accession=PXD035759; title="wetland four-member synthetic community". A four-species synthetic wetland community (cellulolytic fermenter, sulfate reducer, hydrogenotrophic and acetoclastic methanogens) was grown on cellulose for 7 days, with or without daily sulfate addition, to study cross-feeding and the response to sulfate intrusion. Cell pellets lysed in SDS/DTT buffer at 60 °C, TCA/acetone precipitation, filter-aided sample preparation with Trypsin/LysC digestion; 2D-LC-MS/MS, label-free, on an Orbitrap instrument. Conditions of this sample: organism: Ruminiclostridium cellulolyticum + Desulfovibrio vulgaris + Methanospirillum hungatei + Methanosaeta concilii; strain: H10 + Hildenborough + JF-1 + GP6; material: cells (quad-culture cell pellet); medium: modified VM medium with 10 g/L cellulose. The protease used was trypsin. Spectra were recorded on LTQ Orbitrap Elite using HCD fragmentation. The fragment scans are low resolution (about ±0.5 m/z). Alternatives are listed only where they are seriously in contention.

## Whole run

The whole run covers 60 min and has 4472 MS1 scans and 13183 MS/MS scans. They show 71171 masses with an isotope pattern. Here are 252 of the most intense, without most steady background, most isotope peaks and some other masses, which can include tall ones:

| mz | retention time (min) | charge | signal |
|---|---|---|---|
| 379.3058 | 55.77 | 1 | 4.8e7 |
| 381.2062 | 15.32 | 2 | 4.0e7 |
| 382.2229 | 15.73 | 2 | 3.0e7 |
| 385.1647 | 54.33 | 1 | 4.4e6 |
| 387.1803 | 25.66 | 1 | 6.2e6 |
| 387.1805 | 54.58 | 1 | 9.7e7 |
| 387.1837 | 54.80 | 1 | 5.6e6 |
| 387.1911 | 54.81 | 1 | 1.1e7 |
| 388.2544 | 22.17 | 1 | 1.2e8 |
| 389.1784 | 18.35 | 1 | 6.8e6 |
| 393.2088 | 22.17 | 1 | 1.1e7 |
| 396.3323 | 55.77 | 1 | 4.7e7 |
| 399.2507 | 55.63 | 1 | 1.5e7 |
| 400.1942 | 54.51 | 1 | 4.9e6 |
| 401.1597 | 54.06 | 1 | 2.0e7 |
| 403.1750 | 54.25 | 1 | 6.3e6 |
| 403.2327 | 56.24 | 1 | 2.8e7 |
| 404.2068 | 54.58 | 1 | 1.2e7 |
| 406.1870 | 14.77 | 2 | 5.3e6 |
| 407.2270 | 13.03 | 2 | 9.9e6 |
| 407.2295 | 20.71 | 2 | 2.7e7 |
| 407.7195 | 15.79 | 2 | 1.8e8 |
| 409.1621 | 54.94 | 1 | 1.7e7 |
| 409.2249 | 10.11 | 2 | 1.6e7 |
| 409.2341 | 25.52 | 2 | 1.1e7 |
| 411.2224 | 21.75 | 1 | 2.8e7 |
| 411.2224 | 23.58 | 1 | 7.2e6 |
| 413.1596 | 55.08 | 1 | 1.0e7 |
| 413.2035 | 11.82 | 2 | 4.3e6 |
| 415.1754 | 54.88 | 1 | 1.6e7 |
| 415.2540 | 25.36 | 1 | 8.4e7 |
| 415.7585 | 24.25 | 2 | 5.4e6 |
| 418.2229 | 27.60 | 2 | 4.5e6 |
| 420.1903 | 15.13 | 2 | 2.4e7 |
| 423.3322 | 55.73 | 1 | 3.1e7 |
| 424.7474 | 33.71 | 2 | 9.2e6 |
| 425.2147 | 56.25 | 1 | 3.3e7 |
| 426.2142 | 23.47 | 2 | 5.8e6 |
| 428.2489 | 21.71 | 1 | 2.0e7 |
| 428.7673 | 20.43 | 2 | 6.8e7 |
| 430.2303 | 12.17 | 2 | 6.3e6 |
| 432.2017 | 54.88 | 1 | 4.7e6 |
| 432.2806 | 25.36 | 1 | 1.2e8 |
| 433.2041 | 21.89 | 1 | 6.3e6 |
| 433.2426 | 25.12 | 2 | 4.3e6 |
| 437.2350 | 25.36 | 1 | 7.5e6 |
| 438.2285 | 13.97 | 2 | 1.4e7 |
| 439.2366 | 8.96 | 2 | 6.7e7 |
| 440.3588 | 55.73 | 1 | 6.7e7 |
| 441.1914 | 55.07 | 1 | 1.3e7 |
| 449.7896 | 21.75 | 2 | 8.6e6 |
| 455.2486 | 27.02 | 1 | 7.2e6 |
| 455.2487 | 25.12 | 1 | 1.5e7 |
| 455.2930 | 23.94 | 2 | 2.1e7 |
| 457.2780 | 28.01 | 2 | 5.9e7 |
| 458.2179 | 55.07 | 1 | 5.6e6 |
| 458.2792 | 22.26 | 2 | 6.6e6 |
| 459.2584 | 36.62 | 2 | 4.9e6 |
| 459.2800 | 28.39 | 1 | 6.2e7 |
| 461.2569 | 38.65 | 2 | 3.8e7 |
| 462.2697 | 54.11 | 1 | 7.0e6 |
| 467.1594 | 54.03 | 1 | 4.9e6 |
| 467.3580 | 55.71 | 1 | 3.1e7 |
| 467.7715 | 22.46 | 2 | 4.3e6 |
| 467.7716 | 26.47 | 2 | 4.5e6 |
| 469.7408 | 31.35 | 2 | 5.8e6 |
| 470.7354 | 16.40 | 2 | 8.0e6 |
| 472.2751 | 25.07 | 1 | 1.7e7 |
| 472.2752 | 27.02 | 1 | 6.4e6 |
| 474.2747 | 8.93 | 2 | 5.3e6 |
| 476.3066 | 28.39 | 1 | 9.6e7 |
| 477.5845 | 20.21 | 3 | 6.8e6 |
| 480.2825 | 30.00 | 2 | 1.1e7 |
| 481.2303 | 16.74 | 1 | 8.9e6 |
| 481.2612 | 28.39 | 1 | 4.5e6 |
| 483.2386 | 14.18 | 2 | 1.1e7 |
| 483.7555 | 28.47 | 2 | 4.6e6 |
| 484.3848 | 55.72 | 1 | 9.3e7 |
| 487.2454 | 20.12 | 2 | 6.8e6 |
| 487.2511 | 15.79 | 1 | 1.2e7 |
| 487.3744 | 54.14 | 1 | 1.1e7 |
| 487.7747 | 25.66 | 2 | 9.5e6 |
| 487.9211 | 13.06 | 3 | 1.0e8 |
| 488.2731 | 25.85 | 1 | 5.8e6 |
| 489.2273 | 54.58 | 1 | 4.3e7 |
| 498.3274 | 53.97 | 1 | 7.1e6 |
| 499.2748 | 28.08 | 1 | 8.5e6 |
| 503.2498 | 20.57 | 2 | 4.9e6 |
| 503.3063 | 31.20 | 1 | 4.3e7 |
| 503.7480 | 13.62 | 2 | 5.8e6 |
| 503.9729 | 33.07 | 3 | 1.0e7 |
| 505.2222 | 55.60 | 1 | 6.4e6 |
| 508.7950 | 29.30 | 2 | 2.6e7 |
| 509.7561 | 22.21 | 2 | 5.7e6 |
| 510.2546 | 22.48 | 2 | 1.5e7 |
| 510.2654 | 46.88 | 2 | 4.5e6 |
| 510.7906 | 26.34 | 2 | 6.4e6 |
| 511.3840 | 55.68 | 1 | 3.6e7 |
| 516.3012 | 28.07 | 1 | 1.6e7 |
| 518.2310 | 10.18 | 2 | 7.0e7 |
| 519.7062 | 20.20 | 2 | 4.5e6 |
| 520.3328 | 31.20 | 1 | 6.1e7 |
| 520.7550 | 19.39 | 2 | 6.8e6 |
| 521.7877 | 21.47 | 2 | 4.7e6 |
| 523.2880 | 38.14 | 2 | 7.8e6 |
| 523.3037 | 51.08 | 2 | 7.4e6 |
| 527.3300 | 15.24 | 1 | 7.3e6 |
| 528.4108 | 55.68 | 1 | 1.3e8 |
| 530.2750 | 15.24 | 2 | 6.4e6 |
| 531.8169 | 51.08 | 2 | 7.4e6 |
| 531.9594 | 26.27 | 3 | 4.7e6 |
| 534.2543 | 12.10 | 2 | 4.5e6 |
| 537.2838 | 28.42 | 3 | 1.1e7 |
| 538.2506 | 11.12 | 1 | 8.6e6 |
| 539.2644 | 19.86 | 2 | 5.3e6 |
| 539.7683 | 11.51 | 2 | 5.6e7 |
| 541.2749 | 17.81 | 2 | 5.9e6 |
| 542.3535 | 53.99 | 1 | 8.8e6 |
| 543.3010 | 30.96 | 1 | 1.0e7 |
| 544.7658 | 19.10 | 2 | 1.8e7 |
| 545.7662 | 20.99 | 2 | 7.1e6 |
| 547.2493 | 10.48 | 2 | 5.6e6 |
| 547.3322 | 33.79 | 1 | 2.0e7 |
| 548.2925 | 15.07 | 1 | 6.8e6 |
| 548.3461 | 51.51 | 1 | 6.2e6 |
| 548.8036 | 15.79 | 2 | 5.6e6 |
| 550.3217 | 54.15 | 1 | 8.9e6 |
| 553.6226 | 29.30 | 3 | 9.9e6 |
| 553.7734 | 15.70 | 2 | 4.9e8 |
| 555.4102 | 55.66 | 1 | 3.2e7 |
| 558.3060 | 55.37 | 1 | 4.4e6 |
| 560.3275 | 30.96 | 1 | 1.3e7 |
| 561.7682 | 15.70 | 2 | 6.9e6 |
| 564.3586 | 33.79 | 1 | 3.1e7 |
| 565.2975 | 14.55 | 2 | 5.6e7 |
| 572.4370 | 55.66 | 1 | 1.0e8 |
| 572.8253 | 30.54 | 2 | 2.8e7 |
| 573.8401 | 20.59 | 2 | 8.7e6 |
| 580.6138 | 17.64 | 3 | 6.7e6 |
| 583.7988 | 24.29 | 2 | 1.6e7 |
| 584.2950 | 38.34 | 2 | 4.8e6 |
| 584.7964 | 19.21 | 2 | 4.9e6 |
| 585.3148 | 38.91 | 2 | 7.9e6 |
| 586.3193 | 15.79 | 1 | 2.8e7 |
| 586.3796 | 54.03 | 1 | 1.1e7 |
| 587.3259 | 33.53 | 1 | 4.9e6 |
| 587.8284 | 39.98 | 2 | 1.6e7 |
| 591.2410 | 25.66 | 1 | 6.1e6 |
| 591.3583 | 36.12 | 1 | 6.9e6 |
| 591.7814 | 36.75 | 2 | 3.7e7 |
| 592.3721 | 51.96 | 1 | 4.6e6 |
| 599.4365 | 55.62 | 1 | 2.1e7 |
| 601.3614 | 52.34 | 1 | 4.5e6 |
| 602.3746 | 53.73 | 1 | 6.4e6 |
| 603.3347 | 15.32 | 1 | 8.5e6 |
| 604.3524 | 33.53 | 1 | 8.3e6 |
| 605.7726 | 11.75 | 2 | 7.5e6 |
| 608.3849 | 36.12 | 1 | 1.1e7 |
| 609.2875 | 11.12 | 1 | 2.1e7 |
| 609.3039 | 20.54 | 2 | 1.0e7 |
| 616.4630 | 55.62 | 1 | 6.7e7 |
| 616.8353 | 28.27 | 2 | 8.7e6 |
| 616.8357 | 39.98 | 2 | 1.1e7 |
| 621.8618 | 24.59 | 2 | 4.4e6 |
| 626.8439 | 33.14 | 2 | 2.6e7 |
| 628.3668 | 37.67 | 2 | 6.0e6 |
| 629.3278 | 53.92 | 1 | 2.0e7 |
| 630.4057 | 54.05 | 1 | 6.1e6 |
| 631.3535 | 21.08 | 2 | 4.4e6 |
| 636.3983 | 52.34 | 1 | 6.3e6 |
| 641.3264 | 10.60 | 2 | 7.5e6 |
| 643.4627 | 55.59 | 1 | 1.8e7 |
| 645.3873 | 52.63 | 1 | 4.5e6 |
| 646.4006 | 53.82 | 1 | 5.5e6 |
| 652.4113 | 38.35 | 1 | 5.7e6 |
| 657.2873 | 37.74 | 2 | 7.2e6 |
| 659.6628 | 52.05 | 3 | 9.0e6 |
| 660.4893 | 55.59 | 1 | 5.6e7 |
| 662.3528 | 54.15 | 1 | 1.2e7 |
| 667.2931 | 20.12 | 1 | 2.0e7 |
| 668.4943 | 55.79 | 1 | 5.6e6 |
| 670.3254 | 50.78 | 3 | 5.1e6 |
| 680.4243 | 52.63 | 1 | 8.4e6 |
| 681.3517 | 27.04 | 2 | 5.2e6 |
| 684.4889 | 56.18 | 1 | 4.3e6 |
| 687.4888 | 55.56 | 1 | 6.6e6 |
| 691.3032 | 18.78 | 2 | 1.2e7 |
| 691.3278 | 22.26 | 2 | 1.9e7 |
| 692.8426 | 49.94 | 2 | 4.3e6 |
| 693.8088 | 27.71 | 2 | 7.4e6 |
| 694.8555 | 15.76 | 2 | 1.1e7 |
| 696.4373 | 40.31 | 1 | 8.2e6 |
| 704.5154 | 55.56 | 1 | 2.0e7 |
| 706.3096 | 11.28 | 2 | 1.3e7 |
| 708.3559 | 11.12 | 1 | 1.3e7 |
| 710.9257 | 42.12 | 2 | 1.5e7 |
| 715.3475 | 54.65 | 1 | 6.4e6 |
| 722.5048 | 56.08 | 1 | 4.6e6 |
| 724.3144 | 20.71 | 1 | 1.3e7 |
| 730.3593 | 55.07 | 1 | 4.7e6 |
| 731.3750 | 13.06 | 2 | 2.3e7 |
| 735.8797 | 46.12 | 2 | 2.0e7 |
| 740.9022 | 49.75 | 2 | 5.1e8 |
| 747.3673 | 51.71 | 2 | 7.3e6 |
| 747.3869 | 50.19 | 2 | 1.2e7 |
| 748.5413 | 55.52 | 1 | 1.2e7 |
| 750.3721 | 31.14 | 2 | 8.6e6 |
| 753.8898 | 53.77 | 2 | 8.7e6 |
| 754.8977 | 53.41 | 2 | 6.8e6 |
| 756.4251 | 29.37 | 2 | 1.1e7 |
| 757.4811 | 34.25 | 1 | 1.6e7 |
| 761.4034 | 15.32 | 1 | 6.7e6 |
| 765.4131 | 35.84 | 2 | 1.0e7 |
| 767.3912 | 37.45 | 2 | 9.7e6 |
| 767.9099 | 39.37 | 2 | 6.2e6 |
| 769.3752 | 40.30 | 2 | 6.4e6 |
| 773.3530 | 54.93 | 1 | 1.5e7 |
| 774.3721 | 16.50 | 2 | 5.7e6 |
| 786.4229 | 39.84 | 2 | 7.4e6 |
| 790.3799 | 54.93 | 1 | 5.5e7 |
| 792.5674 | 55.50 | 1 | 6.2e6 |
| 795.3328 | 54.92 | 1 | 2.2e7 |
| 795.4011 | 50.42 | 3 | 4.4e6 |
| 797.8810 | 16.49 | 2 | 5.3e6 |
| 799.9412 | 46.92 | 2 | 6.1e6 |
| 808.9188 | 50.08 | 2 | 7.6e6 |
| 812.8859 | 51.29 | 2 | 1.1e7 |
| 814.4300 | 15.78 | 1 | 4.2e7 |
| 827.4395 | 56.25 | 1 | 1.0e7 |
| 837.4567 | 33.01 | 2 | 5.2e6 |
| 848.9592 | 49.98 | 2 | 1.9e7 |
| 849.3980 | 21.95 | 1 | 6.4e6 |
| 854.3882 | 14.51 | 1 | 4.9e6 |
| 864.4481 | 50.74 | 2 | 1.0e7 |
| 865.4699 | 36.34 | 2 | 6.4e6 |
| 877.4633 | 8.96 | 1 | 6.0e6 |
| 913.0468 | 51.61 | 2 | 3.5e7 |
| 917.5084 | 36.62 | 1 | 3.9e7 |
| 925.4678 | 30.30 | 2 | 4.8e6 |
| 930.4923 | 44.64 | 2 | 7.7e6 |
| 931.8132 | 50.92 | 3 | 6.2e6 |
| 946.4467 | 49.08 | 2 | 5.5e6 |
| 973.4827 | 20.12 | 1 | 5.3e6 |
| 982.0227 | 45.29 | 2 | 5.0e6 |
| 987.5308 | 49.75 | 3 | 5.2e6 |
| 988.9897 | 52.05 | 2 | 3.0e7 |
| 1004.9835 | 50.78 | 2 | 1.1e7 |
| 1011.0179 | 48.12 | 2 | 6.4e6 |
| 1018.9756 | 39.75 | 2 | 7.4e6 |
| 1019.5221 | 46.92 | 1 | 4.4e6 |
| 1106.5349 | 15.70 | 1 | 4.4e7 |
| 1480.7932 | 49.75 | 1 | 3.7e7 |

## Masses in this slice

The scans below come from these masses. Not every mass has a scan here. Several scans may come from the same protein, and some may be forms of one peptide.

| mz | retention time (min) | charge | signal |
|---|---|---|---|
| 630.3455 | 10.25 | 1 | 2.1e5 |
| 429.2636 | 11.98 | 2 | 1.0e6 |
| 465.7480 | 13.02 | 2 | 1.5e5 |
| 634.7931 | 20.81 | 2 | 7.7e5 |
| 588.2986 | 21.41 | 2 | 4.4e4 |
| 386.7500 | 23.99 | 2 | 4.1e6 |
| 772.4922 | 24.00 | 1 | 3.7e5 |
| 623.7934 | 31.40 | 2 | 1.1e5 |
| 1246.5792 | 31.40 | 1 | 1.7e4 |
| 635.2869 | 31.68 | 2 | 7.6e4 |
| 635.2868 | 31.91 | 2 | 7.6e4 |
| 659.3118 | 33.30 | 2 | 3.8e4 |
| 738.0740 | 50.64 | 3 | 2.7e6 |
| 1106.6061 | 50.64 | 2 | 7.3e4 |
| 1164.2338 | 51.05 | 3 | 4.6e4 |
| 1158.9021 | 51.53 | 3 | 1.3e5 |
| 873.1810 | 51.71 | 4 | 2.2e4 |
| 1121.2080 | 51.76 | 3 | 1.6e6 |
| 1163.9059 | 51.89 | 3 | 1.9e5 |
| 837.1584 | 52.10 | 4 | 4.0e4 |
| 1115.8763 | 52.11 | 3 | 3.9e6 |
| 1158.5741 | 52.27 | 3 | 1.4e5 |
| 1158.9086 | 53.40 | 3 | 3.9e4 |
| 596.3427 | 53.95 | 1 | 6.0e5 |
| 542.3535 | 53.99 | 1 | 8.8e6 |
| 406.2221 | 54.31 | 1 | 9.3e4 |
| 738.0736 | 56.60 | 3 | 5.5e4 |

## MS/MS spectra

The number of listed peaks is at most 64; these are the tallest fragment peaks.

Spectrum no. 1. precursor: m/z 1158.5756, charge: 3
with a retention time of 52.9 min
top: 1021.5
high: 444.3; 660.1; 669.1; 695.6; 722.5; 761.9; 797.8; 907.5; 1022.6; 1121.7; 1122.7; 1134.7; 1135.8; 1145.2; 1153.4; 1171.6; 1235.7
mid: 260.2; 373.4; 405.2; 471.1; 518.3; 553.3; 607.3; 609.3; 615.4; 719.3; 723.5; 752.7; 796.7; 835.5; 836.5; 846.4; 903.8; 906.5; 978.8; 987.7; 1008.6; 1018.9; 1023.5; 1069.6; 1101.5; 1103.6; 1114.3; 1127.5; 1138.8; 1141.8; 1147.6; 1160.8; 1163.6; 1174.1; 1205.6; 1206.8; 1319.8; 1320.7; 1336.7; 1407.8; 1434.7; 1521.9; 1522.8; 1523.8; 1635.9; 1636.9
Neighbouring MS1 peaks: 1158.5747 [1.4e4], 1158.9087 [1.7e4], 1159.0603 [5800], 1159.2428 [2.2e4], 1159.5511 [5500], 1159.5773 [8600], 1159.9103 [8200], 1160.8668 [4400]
Marked peaks: 1021.5 (y9), 1022.6 (y9 M+1), 722.5 (y6), 1134.7 (y10), 1121.7 (b10), 669.1 (b12^2), 444.3 (y4), 1235.7 (b11), 907.5 (b8), 1521.9 (y14 or b14), 835.5 (y7), 1434.7 (y13 or b27^2), 1205.6 (y11), 1008.6 (b9), 260.2 (y2), 723.5 (y6 M+1), 1336.7 (b12), 1319.8 (y12), 607.3 (y5), 373.4 (y3), 719.3 (b6), 518.3 (b4), 1320.7 (y12 M+1), 405.2 (b3), 1635.9 (y15), 1103.6 (b10-H2O), 1407.8 (b13), 906.5 (y8), 615.4 (b5-NH3)
Leading candidate: KYLLNSSTTINTANADMNSDNAIDAIDYALLK, 99%

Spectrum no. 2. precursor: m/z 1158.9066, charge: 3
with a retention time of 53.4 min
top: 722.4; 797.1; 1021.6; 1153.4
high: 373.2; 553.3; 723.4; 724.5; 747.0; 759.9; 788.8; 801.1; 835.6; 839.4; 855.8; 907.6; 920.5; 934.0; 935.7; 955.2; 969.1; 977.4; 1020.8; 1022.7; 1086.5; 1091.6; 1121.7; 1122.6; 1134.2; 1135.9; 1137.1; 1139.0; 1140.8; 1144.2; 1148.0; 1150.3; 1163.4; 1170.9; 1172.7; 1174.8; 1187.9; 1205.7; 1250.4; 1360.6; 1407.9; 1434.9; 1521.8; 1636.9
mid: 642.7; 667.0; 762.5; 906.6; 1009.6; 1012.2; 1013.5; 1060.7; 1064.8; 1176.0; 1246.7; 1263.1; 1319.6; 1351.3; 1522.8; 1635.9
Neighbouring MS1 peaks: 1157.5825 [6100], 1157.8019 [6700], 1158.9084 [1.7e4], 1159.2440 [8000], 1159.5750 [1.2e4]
Marked peaks: 722.4 (y6), 1021.6 (y9), 1022.7 (y9 M+1), 1205.7 (y11), 1521.8 (y14), 835.6 (y7), 1170.9 (b22^2), 723.4 (y6 M+1), 1135.9 (b21^2), 920.5 (b17^2), 977.4 (b18^2 or y18^2), 1434.9 (b27^2 or y13), 373.2 (y3), 906.6 (y8), 1319.6 (y12 or b12-H2O), 1060.7 (y20-H2O^2), 1012.2 (b19-H2O^2), 1009.6 (b9), 1635.9 (y15)
Leading candidate: KYLLN[Deamidated]SSTTINTANADMNSDNAIDAIDYALLK, 35% / KYLLNSSTTINTAN[Deamidated]ADMNSDNAIDAIDYALLK, 20% / KYLLNSSTTINTANADMNSDNAIDAIDYALLK via the M+1 peak, 15% / KYLLNSSTTIN[Deamidated]TANADMNSDNAIDAIDYALLK, 10%

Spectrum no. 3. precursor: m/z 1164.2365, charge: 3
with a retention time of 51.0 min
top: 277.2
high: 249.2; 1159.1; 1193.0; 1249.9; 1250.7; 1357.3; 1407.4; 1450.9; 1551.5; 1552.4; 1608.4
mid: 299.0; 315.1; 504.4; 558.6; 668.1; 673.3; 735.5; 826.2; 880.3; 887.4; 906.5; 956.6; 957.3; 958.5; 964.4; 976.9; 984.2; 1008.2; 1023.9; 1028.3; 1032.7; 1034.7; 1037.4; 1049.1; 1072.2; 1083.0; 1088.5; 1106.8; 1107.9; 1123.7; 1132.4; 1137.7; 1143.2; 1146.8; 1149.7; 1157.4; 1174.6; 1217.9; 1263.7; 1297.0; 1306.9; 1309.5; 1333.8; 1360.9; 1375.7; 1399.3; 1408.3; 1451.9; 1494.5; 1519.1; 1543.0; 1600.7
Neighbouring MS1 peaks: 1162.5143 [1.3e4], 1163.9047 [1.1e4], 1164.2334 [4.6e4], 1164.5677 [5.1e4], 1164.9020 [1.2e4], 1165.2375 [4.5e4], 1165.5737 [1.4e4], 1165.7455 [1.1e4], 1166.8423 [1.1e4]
Marked peaks: 277.2 (b2), 1551.5 (y29^2), 1249.9 (y23^2), 1450.9 (y27^2), 1193.0 (y22^2), 1407.4 (y26^2), 249.2 (a2), 1034.7 (y9), 1106.8 (y20^2), 1494.5 (y28^2), 956.6 (y17^2), 1375.7 (b13-H2O), 1149.7 (y10), 735.5 (y6), 964.4 (b18^2), 1333.8 (y12), 880.3 (b8), 504.4 (b4), 826.2 (y15^2)
Leading candidate: YLLNSSTTINTANADM[Oxidation]NSDN[Deamidated]AIDAIDYALLKK, 45% / YLLNSSTTINTAN[Deamidated]ADM[Oxidation]NSDNAIDAIDYALLKK, 25% / YLLNSSTTINTANADM[Oxidation]N[Deamidated]SDNAIDAIDYALLKK, 20%

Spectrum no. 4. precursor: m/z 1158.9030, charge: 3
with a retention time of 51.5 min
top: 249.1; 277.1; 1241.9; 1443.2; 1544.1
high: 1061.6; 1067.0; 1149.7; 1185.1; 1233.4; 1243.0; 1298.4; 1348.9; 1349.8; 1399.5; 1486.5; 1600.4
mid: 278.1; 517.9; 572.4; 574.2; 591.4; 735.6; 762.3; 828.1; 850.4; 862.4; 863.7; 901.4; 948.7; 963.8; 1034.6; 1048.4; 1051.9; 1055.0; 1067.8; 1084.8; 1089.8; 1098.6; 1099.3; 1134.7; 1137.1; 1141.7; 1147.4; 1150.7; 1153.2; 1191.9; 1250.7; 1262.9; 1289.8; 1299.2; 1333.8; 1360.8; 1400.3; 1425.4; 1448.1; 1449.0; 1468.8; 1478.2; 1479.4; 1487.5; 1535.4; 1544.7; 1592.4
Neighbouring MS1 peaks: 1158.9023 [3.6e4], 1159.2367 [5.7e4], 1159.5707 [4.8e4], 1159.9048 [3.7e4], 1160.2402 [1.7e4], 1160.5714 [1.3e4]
Marked peaks: 1544.1 (b29^2), 1241.9 (y23^2), 277.1 (b2), 1443.2 (y27^2 or b27-H2O^2), 249.1 (a2), 1486.5 (y28^2), 1298.4 (y24^2), 1149.7 (y10), 1348.9 (y25^2), 1067.0 (y30^3), 1399.5 (y26^2), 1034.6 (y9), 850.4 (y7), 1262.9 (y11), 735.6 (y6), 517.9 (y9^2), 1153.2 (precursor-H2O^3), 862.4 (b8-H2O), 1333.8 (y12), 572.4 (y5), 591.4 (b5), 963.8 (y8), 762.3 (b7-NH3), 1535.4 (b29-H2O^2), 828.1 (y23^3), 948.7 (y17^2), 1150.7 (y10 M+1)
Leading candidate: YLLNSSTTINTANADMNSDN[Deamidated]AIDAIDYALLKK, 45% / YLLNSSTTINTANADMN[Deamidated]SDNAIDAIDYALLKK, 30% / YLLNSSTTINTAN[Deamidated]ADMNSDNAIDAIDYALLKK, 15%

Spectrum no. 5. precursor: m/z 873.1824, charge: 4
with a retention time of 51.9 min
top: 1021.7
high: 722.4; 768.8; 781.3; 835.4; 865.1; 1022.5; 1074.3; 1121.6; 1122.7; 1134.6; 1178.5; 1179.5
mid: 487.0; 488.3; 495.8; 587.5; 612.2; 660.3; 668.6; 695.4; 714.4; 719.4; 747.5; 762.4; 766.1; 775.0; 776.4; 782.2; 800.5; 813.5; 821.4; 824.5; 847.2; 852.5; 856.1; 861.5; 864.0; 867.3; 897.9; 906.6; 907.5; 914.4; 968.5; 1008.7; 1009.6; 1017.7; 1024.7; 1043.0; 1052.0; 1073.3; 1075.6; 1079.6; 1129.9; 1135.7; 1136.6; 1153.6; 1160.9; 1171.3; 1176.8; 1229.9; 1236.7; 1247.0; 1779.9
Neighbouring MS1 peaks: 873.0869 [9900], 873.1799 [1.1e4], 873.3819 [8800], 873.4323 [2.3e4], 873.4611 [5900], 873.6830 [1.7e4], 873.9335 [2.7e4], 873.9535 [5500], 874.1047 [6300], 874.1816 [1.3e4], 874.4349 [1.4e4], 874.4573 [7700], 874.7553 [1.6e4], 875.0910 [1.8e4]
Compared with scan 1, this peptide measures about 16.00 Da heavier. Shared peaks include that scan's b6, b9, b10, y6, y7, y8, y9 and y10.
Marked peaks: 1021.7 (y9), 1022.5 (y9 M+1), 1178.5 (b22^2), 722.4 (y6), 1121.6 (b10), 835.4 (y7), 1134.6 (y10), 906.6 (y8), 719.4 (b6), 1008.7 (b9), 1135.7 (y10 M+1)
Leading candidate: KYLLNSSTTINTANADM[Oxidation]NSDNAIDAIDYALLK, 90%

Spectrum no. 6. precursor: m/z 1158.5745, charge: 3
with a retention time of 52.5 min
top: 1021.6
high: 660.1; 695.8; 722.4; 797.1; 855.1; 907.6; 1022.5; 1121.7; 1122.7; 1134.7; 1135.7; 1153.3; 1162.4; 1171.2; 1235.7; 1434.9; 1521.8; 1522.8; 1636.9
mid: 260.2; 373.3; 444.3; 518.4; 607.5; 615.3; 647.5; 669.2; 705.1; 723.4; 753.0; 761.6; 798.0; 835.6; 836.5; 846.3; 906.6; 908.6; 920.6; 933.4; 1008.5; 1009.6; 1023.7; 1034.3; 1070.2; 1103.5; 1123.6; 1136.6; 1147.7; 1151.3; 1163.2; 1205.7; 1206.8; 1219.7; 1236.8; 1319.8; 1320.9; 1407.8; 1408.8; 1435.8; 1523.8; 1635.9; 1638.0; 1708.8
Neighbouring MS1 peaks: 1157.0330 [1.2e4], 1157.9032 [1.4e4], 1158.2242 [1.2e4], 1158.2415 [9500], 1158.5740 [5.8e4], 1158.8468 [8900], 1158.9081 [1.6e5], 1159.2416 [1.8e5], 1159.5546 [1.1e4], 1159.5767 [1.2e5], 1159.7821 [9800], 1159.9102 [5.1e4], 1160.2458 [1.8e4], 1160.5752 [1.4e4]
The same precursor as scan 1 and at about the same time. Recurring here: that scan's y6, y7, y8, y9, y10, y11, y12 and y15.
Marked peaks: 1021.6 (y9), 1022.5 (y9 M+1), 722.4 (y6), 1121.7 (b10), 1122.7 (b10 M+1), 1134.7 (y10), 797.1 (b15^2), 1521.8 (y14 or b14), 907.6 (b8), 1434.9 (y13), 1235.7 (b11), 669.2 (b12^2), 1205.7 (y11), 723.4 (y6 M+1), 1319.8 (y12), 835.6 (y7), 1407.8 (b13), 444.3 (y4), 1236.8 (b11 M+1), 607.5 (y5), 1034.3 (y19^2), 906.6 (y8), 1008.5 (b9), 373.3 (y3), 1435.8 (y13 M+1), 1320.9 (y12 M+1), 761.6 (b14^2 or y14^2), 1635.9 (y15), 1206.8 (y11 M+1), 260.2 (y2), 1009.6 (b9 M+1), 1408.8 (b13 M+1), 615.3 (b5-NH3), 518.4 (b4), 836.5 (y7 M+1), 908.6 (b8 M+1)
Leading candidate: KYLLNSSTTINTANADMNSDNAIDAIDYALLK, 99%

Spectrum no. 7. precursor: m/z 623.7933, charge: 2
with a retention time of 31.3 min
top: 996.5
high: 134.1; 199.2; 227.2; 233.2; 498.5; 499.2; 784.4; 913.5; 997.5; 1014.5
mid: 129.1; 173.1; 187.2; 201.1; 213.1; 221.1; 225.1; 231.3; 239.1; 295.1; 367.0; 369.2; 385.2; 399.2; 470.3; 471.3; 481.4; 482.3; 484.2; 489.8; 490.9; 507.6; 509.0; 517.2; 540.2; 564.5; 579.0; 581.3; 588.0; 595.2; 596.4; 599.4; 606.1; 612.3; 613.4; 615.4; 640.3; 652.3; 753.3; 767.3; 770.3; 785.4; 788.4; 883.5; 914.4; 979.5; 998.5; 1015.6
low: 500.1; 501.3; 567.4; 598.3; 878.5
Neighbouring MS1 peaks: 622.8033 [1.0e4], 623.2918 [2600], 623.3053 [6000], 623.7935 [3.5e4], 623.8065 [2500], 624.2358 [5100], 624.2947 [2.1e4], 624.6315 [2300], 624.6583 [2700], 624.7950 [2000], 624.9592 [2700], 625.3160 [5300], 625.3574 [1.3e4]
Marked peaks: 996.5 (b10-H2O), 997.5 (b10-H2O M+1), 233.2 (y2), 199.2 (a2), 498.5 (b5), 1014.5 (b10), 227.2 (b2), 913.5 (b9), 134.1 (y1), 784.4 (b8), 399.2 (b4), 612.3 (b6), 1015.6 (b10 M+1), 470.3 (a5), 914.4 (b9 M+1), 785.4 (b8 M+1)
Leading candidate: LLGDVNGDETVD, 99%

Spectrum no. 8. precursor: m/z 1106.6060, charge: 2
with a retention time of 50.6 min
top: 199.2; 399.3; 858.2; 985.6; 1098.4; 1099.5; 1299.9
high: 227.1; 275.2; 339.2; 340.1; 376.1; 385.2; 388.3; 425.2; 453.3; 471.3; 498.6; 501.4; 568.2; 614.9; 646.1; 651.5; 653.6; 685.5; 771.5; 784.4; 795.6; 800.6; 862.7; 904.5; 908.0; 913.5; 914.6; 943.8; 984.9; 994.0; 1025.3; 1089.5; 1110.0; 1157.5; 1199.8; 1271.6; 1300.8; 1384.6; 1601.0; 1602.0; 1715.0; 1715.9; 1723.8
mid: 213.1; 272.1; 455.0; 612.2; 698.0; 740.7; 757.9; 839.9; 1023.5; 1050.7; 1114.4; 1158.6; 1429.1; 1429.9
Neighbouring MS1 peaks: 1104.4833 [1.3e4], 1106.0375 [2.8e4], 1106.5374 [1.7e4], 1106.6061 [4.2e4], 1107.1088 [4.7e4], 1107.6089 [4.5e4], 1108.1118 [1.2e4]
Against scan 7, the neutral mass is about 965.63 Da heavier. Shared peaks include that scan's b2, b4, b5, b6 and b8. Moved by the same mass: scan 7's y1 to 1099.5 (y10 here).
Marked peaks: 199.2 (a2), 1099.5 (y10), 858.2 (y16^2), 1299.9 (y12), 399.3 (b4), 498.6 (b5), 685.5 (y6), 1602.0 (y15 M+1), 800.6 (y7), 1601.0 (y15), 227.1 (b2), 1715.9 (y16 M+1), 501.4 (y4), 388.3 (y3), 913.5 (b9 or y8), 984.9 (y9), 1300.8 (y12 M+1), 275.2 (y2), 1715.0 (y16), 784.4 (b8), 651.5 (b7-H2O), 612.2 (b6), 1429.1 (y13), 1429.9 (y13 M+1)
Leading candidate: LLGDVNGDETVDAIDLAILKK, 99%

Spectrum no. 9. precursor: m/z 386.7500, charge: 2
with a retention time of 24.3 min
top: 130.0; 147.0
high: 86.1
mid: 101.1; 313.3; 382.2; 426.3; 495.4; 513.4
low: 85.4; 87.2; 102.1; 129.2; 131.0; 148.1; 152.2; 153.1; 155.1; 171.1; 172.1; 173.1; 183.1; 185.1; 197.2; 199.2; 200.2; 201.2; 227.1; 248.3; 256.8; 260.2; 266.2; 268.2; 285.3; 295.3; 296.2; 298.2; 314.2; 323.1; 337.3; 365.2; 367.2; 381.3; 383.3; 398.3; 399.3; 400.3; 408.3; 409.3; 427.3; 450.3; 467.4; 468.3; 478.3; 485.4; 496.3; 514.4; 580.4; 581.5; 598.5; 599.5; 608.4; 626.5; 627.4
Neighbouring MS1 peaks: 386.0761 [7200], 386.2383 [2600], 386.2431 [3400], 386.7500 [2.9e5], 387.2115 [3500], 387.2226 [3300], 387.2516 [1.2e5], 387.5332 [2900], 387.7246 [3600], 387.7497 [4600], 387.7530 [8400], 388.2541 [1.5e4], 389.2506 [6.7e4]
Marked peaks: 147.0 (y1), 130.0 (y1-NH3), 86.1 (imm L/I), 513.4 (b5), 495.4 (b5-H2O), 426.3 (b4), 313.3 (b3), 101.1 (a1), 626.5 (b6), 260.2 (y2), 296.2 (b3-NH3), 295.3 (b3-H2O), 514.4 (b5 M+1), 608.4 (b6-H2O), 409.3 (b4-NH3), 200.2 (b2), 285.3 (a3), 427.3 (b4 M+1), 408.3 (b4-H2O), 183.1 (b2-NH3)
Leading candidate: KALLSIQ, 98%

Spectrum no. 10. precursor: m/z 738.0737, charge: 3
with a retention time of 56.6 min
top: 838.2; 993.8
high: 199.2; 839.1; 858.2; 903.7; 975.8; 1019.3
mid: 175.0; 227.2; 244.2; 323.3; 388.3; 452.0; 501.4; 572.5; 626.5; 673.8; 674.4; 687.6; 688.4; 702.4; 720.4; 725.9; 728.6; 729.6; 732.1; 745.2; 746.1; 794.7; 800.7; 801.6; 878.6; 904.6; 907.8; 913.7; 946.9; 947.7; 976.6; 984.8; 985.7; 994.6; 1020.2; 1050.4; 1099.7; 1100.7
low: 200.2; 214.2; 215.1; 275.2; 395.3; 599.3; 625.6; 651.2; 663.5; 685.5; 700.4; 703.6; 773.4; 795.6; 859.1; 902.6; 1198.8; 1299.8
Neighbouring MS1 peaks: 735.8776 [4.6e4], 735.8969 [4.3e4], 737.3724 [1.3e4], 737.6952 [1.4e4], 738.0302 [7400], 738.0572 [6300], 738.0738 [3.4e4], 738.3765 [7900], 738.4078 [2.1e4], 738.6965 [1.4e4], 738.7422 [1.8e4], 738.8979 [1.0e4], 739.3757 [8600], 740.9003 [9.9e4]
Same neutral mass as scan 8, at another charge, but 6 min later. Shared peaks include that scan's y2, y3, y4, y6, y7, y9, y10 and y16^2.
Marked peaks: 993.8 (y19^2), 199.2 (a2), 858.2 (y16^2), 227.2 (b2), 800.7 (y7), 1099.7 (y10), 984.8 (y9), 907.8 (y17^2), 1100.7 (y10 M+1), 1050.4 (y20^2), 985.7 (y9 M+1), 913.7 (y8), 501.4 (y4), 388.3 (y3), 572.5 (y5), 685.5 (y6), 275.2 (y2), 1198.8 (y11)
Leading candidate: LLGDVNGDETVDAIDLAILKK, 99%

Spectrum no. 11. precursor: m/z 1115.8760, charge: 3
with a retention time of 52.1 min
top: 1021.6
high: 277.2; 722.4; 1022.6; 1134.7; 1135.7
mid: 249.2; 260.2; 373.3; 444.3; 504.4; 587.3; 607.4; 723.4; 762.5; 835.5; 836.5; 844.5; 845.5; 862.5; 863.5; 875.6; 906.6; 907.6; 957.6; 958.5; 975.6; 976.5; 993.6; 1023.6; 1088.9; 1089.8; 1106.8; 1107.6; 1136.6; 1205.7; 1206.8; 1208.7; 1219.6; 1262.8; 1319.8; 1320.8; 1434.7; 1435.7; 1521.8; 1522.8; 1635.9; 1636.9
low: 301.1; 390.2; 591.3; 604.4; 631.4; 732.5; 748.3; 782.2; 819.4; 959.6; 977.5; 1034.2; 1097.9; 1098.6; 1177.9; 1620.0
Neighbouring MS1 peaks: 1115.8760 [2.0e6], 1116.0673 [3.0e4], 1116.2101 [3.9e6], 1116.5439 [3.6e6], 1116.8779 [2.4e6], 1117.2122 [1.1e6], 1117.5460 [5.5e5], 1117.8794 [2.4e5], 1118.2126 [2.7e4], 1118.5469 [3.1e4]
Relative to scan 6, this peptide measures about 128.10 Da lighter. The peaks in common include scan 6's y8, y9, y10, y11, y12, y13, y15 and y19^2. Moved by the same mass: scan 6's b4 to 390.2 (b3 here), b10 to 993.6 (b9 here).
Marked peaks: 1021.6 (y9), 1134.7 (y10), 1022.6 (y9 M+1), 1135.7 (y10 M+1), 722.4 (y6), 277.2 (b2), 906.6 (y8), 835.5 (y7), 249.2 (a2), 1205.7 (y11), 373.3 (y3), 1521.8 (y14), 607.4 (y5), 1635.9 (y15), 260.2 (y2), 1106.8 (b21^2), 1636.9 (y15 M+1), 1206.8 (y11 M+1), 975.6 (b9-H2O), 1319.8 (y12), 444.3 (y4), 1434.7 (y13), 1435.7 (y13 M+1), 1522.8 (y14 M+1), 723.4 (y6 M+1), 862.5 (b8-H2O), 907.6 (y8 M+1), 993.6 (b9), 762.5 (b7-NH3), 1320.8 (y12 M+1), 504.4 (b4), 836.5 (y7 M+1), 1208.7 (b11), 591.3 (b5), 1034.2 (y19^2), 390.2 (b3)
Leading candidate: YLLNSSTTINTANADMNSDNAIDAIDYALLK, 99%

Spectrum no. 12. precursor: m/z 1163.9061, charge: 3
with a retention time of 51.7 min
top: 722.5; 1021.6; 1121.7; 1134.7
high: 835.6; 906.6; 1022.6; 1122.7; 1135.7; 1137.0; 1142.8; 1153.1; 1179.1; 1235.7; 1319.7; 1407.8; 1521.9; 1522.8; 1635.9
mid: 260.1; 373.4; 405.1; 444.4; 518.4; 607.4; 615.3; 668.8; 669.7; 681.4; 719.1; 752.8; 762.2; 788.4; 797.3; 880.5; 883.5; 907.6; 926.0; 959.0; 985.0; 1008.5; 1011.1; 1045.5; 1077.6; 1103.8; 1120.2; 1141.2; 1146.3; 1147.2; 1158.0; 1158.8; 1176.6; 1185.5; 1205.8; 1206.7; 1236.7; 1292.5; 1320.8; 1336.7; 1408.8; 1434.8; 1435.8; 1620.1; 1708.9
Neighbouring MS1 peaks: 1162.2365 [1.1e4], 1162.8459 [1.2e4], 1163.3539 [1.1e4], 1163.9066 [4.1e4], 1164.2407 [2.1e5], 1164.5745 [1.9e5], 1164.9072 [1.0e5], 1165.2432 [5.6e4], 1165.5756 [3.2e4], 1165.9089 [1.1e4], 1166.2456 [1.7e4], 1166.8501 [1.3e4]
The same neutral mass as scan 5, at another charge and at about the same time. Recurring here: that scan's b9, b10, y6, y7, y8, y9 and y10.
Marked peaks: 1021.6 (y9), 1134.7 (y10), 722.5 (y6), 1121.7 (b10), 1135.7 (y10 M+1), 1319.7 (y12), 1521.9 (y14 or b14), 835.6 (y7), 1122.7 (b10 M+1), 1022.6 (y9 M+1), 1635.9 (y15), 1142.8 (b21^2), 906.6 (y8), 1407.8 (b13), 1434.8 (y13), 797.3 (b15^2), 607.4 (y5), 373.4 (y3), 1008.5 (b9), 1185.5 (y22^2), 1435.8 (y13 M+1), 518.4 (b4), 1336.7 (b12), 1320.8 (y12 M+1), 260.1 (y2 or b4^2), 1408.8 (b13 M+1), 1205.8 (y11), 1206.7 (y11 M+1), 444.4 (y4), 985.0 (y18^2 or b18^2), 1292.5 (y24^2 or b24^2), 1158.0 (precursor-H2O^3)
Leading candidate: KYLLNSSTTINTANADM[Oxidation]NSDNAIDAIDYALLK, 99%

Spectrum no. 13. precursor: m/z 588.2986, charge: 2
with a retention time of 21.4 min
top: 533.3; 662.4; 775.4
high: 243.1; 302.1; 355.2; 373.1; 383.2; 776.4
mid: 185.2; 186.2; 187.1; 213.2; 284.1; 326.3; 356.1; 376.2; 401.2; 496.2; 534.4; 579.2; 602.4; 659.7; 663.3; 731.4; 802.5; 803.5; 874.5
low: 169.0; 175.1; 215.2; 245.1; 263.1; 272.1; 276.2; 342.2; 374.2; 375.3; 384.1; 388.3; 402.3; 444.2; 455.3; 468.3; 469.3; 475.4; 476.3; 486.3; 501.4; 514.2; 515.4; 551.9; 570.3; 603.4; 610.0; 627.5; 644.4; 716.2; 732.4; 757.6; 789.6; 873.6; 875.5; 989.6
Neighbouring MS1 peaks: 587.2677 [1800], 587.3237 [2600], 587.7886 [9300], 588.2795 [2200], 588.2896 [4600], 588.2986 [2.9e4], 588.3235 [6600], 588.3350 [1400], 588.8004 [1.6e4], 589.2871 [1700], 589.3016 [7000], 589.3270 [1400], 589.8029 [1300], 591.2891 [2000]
Marked peaks: 662.4 (y6), 775.4 (y7), 533.3 (y5), 302.1 (b3), 383.2 (b4-H2O), 776.4 (y7 M+1), 373.1 (a4), 663.3 (y6 M+1), 284.1 (b3-H2O), 534.4 (y5 M+1), 874.5 (y8), 187.1 (b2), 401.2 (b4), 579.2 (precursor-H2O^2), 496.2 (b5-H2O), 989.6 (y9), 644.4 (y6-H2O), 486.3 (y9-H2O^2 or a5), 476.3 (y4), 384.1 (b4-H2O M+1), 375.3 (y3), 175.1 (y1), 514.2 (b5), 757.6 (y7-H2O), 388.3 (y7^2), 276.2 (y2), 169.0 (b2-H2O), 875.5 (y8 M+1)
Leading candidate: EGDVLEGTVTR, 99%

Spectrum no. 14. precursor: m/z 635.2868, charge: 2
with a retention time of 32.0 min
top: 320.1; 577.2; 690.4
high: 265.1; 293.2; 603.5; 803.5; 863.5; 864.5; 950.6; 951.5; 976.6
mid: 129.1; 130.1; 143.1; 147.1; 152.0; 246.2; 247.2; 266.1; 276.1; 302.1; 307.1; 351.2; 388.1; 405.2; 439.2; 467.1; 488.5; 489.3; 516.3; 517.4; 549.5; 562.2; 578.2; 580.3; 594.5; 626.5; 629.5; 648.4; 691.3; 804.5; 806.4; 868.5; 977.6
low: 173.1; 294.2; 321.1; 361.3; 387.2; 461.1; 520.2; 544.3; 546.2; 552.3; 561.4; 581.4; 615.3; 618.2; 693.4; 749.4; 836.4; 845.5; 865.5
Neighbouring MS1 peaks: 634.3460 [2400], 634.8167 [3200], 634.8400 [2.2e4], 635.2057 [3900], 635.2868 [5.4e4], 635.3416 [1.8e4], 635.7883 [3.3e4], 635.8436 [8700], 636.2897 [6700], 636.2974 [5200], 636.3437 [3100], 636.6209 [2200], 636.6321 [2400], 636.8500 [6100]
Marked peaks: 690.4 (y6), 577.2 (y5), 320.1 (b3), 803.5 (y7), 950.6 (y8), 951.5 (y8 M+1), 691.3 (y6 M+1), 580.3 (b5), 804.5 (y7 M+1), 467.1 (b4), 302.1 (b3-H2O), 578.2 (y5 M+1), 147.1 (y1), 276.1 (y2), 549.5 (y9^2), 388.1 (y3-NH3), 626.5 (precursor-H2O^2), 129.1 (y1-H2O), 405.2 (y3), 439.2 (a4), 562.2 (b5-H2O), 520.2 (y4), 581.4 (b5 M+1), 173.1 (b2), 387.2 (y3-H2O), 693.4 (b6)
Leading candidate: DGM[Oxidation]FLLGDEEK, 99%

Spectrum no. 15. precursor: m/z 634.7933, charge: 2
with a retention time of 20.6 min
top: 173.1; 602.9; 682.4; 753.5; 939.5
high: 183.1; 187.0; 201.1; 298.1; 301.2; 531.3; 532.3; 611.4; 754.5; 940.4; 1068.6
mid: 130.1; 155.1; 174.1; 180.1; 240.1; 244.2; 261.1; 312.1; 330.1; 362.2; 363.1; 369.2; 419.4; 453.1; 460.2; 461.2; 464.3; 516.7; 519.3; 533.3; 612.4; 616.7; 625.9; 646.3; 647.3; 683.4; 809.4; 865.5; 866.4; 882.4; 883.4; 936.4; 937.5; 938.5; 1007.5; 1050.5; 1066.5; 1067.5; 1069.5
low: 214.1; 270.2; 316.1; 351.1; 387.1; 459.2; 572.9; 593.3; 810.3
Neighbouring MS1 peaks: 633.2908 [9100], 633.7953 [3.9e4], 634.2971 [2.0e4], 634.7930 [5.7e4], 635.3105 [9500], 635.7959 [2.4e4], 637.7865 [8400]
Marked peaks: 173.1 (a2), 939.5 (y9), 753.5 (y7), 682.4 (y6), 201.1 (b2), 754.5 (y7 M+1), 183.1 (b2-H2O), 611.4 (y5), 1068.6 (y10), 301.2 (y3), 940.4 (y9 M+1), 1007.5 (b10-H2O), 369.2 (b4-H2O), 464.3 (y4), 312.1 (b3-H2O), 625.9 (precursor-H2O^2), 244.2 (y2), 1069.5 (y10 M+1), 882.4 (y8), 683.4 (y6 M+1), 130.1 (y1-NH3), 330.1 (b3), 612.4 (y5 M+1), 865.5 (y8-NH3), 883.4 (y8 M+1), 387.1 (b4), 593.3 (y5-H2O)
Leading candidate: EAEGEAAFYGPK, 99%

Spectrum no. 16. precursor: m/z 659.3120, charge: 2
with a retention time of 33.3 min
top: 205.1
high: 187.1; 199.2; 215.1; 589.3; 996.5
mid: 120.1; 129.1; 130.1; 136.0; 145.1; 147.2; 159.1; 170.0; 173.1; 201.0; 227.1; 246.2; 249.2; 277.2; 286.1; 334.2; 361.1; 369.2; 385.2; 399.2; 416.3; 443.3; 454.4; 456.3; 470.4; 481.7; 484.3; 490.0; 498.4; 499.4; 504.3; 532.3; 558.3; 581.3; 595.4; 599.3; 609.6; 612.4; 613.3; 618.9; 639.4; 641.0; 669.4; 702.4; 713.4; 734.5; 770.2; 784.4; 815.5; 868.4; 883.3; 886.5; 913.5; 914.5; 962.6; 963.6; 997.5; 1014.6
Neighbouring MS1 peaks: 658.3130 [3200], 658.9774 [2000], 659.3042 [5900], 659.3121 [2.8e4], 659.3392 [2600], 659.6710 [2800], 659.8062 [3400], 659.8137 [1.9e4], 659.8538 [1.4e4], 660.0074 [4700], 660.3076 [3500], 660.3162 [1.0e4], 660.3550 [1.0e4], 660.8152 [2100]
Against scan 7, this peptide measures about 71.04 Da heavier. Shared peaks include scan 7's b2, b4, b5, b6, b8 and b9. Moved by the same mass: scan 7's y1 to 205.1 (y2 here).
Marked peaks: 205.1 (y2), 187.1 (y2-H2O), 199.2 (a2), 996.5 (b10-H2O), 227.1 (b2), 498.4 (b5), 784.4 (b8), 913.5 (b9), 997.5 (b10-H2O M+1), 399.2 (b4), 470.4 (a5), 612.4 (b6), 286.1 (y3-H2O), 669.4 (b7), 914.5 (b9 M+1)
Leading candidate: LLGDVNGDETVDA, 99%

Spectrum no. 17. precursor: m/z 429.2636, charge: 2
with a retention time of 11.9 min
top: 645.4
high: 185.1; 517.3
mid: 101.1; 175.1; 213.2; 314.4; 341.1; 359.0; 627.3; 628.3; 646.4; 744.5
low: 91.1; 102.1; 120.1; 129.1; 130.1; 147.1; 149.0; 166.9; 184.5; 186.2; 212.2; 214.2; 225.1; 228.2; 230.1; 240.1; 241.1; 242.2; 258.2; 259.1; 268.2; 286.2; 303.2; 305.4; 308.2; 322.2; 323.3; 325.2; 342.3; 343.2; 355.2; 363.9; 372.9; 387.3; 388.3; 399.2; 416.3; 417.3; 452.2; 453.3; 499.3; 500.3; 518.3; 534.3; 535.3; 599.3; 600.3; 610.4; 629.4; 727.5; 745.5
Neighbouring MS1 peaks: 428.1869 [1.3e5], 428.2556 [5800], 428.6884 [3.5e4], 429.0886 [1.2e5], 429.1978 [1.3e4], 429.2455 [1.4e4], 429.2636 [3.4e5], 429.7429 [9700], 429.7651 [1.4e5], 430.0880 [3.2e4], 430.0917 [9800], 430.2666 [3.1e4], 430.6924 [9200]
Marked peaks: 645.4 (y5), 185.1 (a2), 517.3 (y4), 646.4 (y5 M+1), 744.5 (y6), 314.4 (y5-H2O^2), 628.3 (y5-NH3), 341.1 (b3), 213.2 (b2), 627.3 (y5-H2O), 175.1 (y1), 416.3 (y3), 518.3 (y4 M+1), 303.2 (y2), 745.5 (y6 M+1), 286.2 (y2-NH3), 629.4 (y5-NH3 M+1), 399.2 (y3-NH3), 417.3 (y3 M+1)
Leading candidate: IVQTLQR, 99%

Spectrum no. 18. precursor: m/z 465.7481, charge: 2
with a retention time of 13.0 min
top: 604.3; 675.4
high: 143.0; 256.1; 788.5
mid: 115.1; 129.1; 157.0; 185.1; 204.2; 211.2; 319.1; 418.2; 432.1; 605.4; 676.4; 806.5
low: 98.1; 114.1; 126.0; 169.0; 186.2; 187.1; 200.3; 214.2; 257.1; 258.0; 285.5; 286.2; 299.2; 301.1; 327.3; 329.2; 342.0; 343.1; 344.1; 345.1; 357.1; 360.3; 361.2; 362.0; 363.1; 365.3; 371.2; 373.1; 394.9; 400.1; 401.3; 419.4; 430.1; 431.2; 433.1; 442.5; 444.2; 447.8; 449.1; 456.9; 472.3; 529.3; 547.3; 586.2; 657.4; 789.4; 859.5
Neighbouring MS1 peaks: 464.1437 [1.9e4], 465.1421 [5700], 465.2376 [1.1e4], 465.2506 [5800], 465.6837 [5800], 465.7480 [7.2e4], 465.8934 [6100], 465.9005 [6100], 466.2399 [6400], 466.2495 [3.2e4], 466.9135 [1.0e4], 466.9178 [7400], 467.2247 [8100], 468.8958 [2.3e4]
Marked peaks: 675.4 (y7), 604.3 (y6), 788.5 (y8), 256.1 (b3), 143.0 (b2), 115.1 (a2), 676.4 (y7 M+1), 605.4 (y6 M+1), 204.2 (y2), 319.1 (y3), 418.2 (y4), 129.1 (y1-H2O), 789.4 (y8 M+1), 547.3 (y5), 419.4 (y4 M+1), 859.5 (y9), 657.4 (y7-H2O), 586.2 (y6-H2O), 529.3 (y5-H2O), 327.3 (b4), 299.2 (a4)
Leading candidate: AALAGEVDGK, 99%

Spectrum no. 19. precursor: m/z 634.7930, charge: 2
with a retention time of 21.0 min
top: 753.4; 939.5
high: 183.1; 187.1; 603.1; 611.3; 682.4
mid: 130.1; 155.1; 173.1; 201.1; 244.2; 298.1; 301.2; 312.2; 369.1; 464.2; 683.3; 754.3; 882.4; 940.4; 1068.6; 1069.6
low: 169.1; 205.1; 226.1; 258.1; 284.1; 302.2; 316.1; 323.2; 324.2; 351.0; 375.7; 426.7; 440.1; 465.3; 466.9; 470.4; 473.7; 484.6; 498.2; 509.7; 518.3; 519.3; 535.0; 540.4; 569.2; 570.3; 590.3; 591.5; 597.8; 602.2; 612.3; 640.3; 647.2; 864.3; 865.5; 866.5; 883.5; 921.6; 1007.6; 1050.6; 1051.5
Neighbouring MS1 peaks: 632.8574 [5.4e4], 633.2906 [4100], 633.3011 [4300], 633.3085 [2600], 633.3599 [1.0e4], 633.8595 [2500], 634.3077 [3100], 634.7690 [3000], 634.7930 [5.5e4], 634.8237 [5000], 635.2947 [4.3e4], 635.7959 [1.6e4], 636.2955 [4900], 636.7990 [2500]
The same precursor as scan 15 and at about the same time. Recurring here: scan 15's y3, y4, y5, y6, y7, y8, y9 and y10.
Marked peaks: 753.4 (y7), 939.5 (y9), 682.4 (y6), 611.3 (y5), 183.1 (b2-H2O), 369.1 (b4-H2O), 201.1 (b2), 754.3 (y7 M+1), 1068.6 (y10), 464.2 (y4), 173.1 (a2), 882.4 (y8), 940.4 (y9 M+1), 301.2 (y3), 312.2 (b3-H2O), 244.2 (y2), 683.3 (y6 M+1), 130.1 (y1-NH3), 1069.6 (y10 M+1), 498.2 (b5-H2O), 569.2 (b6-H2O), 883.5 (y8 M+1), 612.3 (y5 M+1), 284.1 (y3-NH3), 1007.6 (b10-H2O), 465.3 (y4 M+1), 640.3 (b7-H2O), 864.3 (y8-H2O), 470.4 (y9^2), 226.1 (y2-H2O)
Leading candidate: EAEGEAAFYGPK, 99%

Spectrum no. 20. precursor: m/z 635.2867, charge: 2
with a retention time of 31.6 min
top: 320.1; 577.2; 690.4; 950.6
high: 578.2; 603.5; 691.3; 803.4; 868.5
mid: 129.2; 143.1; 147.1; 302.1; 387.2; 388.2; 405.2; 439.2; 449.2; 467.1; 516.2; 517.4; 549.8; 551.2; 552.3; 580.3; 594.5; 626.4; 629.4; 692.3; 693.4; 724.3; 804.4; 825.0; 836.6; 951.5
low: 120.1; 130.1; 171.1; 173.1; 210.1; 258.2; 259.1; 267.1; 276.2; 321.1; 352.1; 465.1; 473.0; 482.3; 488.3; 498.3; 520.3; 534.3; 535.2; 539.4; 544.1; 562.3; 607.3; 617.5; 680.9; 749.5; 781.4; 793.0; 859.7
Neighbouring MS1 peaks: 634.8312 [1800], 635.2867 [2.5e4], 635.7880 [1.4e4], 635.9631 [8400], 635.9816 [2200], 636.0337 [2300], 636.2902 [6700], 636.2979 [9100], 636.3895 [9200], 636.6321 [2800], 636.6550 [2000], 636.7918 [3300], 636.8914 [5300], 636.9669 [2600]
The same precursor as scan 14 and at about the same time. Recurring here: scan 14's y1, y2, y3, y4, y5, y6, y7 and y8.
Marked peaks: 690.4 (y6), 577.2 (y5), 320.1 (b3), 950.6 (y8), 803.4 (y7), 691.3 (y6 M+1), 578.2 (y5 M+1), 951.5 (y8 M+1), 804.4 (y7 M+1), 580.3 (b5), 302.1 (b3-H2O), 467.1 (b4), 147.1 (y1), 405.2 (y3), 439.2 (a4), 626.4 (precursor-H2O^2), 129.2 (y1-H2O), 449.2 (b4-H2O), 388.2 (y3-NH3), 693.4 (b6), 387.2 (y3-H2O), 520.3 (y4), 258.2 (y2-H2O), 276.2 (y2), 173.1 (b2), 562.3 (b5-H2O), 120.1 (imm F)
Leading candidate: DGM[Oxidation]FLLGDEEK, 99%

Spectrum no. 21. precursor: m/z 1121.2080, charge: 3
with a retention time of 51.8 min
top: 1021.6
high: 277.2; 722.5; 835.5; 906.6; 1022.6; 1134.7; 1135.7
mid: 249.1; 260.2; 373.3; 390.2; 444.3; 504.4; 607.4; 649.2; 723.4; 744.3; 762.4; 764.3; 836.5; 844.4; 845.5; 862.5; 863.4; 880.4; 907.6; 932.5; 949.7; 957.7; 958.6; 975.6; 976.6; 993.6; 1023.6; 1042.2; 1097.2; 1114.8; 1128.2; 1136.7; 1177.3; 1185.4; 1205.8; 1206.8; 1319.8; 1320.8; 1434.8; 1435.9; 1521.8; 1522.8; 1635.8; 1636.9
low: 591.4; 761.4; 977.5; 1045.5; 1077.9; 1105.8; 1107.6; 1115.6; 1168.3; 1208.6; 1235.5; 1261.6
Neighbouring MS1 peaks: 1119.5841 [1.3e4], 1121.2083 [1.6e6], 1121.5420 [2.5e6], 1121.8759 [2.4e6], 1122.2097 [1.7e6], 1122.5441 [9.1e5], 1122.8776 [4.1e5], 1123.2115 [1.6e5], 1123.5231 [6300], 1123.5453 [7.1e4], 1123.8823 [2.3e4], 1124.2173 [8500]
Against scan 11, this peptide measures about 16.00 Da heavier. Shared peaks include that scan's y8, y9, y10, y11, y12, y13, y14 and y15. Shifted by that mass, divided by the ion's charge: scan 11's b21^2 to 1114.8, y19^2 to 1042.2.
Marked peaks: 1021.6 (y9), 1134.7 (y10), 722.5 (y6), 1022.6 (y9 M+1), 1135.7 (y10 M+1), 835.5 (y7), 906.6 (y8), 277.2 (b2), 1205.8 (y11), 1319.8 (y12), 249.1 (a2), 373.3 (y3), 444.3 (y4), 1435.9 (y13 M+1), 723.4 (y6 M+1), 1434.8 (y13), 1042.2 (y19^2), 607.4 (y5), 1521.8 (y14), 1206.8 (y11 M+1), 1185.4 (y22^2), 975.6 (b9-H2O), 1114.8 (b21^2), 260.2 (y2), 949.7 (y17^2), 1128.2 (y21^2), 836.5 (y7 M+1), 1522.8 (y14 M+1), 907.6 (y8 M+1), 862.5 (b8-H2O), 1636.9 (y15 M+1), 762.4 (b7-NH3), 993.6 (b9), 1635.8 (y15), 390.2 (b3), 504.4 (b4), 880.4 (b8), 761.4 (b7-H2O or y14^2), 1077.9 (y20^2), 591.4 (b5), 1107.6 (b10), 1208.6 (b11), 1105.8 (b21-H2O^2), 1261.6 (b12-H2O)
Leading candidate: YLLNSSTTINTANADM[Oxidation]NSDNAIDAIDYALLK, 99%

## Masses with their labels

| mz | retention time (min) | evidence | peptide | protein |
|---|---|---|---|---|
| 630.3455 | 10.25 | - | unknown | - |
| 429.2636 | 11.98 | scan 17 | IVQTLQR | thrS |
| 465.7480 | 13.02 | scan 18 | AALAGEVDGK | thrS |
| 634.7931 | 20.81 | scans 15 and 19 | EAEGEAAFYGPK | thrS |
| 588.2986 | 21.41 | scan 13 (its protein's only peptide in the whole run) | EGDVLEGTVTR | Ribosomal protein S1, putative (Q72C15) (rests on one peptide) |
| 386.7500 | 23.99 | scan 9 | KALLSIQ | celCCF |
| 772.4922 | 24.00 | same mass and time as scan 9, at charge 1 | KALLSIQ | celCCF |
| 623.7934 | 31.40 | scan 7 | LLGDVNGDETVD | celCCF |
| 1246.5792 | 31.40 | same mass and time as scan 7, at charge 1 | LLGDVNGDETVD | celCCF |
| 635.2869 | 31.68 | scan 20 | DGM[Oxidation]FLLGDEEK | thrS |
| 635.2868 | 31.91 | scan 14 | DGM[Oxidation]FLLGDEEK | thrS |
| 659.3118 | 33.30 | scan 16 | LLGDVNGDETVDA | celCCF |
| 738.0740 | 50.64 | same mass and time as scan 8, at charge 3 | LLGDVNGDETVDAIDLAILKK | celCCF |
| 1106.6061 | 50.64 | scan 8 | LLGDVNGDETVDAIDLAILKK | celCCF |
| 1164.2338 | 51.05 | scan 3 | YLLNSSTTINTANADM[Oxidation]NSDN[Deamidated]AIDAIDYALLKK (site uncertain) | celCCF |
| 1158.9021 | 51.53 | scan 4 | YLLNSSTTINTANADMNSDN[Deamidated]AIDAIDYALLKK (site uncertain) | celCCF |
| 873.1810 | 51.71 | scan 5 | KYLLNSSTTINTANADM[Oxidation]NSDNAIDAIDYALLK | celCCF |
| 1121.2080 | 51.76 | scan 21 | YLLNSSTTINTANADM[Oxidation]NSDNAIDAIDYALLK | celCCF |
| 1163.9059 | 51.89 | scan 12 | KYLLNSSTTINTANADM[Oxidation]NSDNAIDAIDYALLK | celCCF |
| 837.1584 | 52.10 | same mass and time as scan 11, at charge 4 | YLLNSSTTINTANADMNSDNAIDAIDYALLK | celCCF |
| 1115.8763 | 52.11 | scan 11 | YLLNSSTTINTANADMNSDNAIDAIDYALLK | celCCF |
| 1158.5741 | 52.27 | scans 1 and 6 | KYLLNSSTTINTANADMNSDNAIDAIDYALLK | celCCF |
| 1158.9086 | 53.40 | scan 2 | KYLLN[Deamidated]SSTTINTANADMNSDNAIDAIDYALLK (only a guess) | celCCF, if the peptide is right |
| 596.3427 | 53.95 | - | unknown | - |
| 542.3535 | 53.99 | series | probably an ethoxylated polymer, in a series with steps of C2H4O | - |
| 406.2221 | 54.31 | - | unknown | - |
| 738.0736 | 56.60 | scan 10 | LLGDVNGDETVDAIDLAILKK | celCCF |

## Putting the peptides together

- Scans 1, 3, 4, 5, 6, 7, 8, 9, 10, 11, 12, 16 and 21: 7 peptides of Endoglucanase F (celCCF, P37698). These scans cover residues 664-722 of its 722 residues. Scan 2 may belong here too.
- Scans 14, 15, 17, 18, 19 and 20: 4 peptides of Threonine--tRNA ligase (thrS, B8I1C9). These scans cover residues 34-43, 273-279, 315-325 and 462-473 of its 645 residues.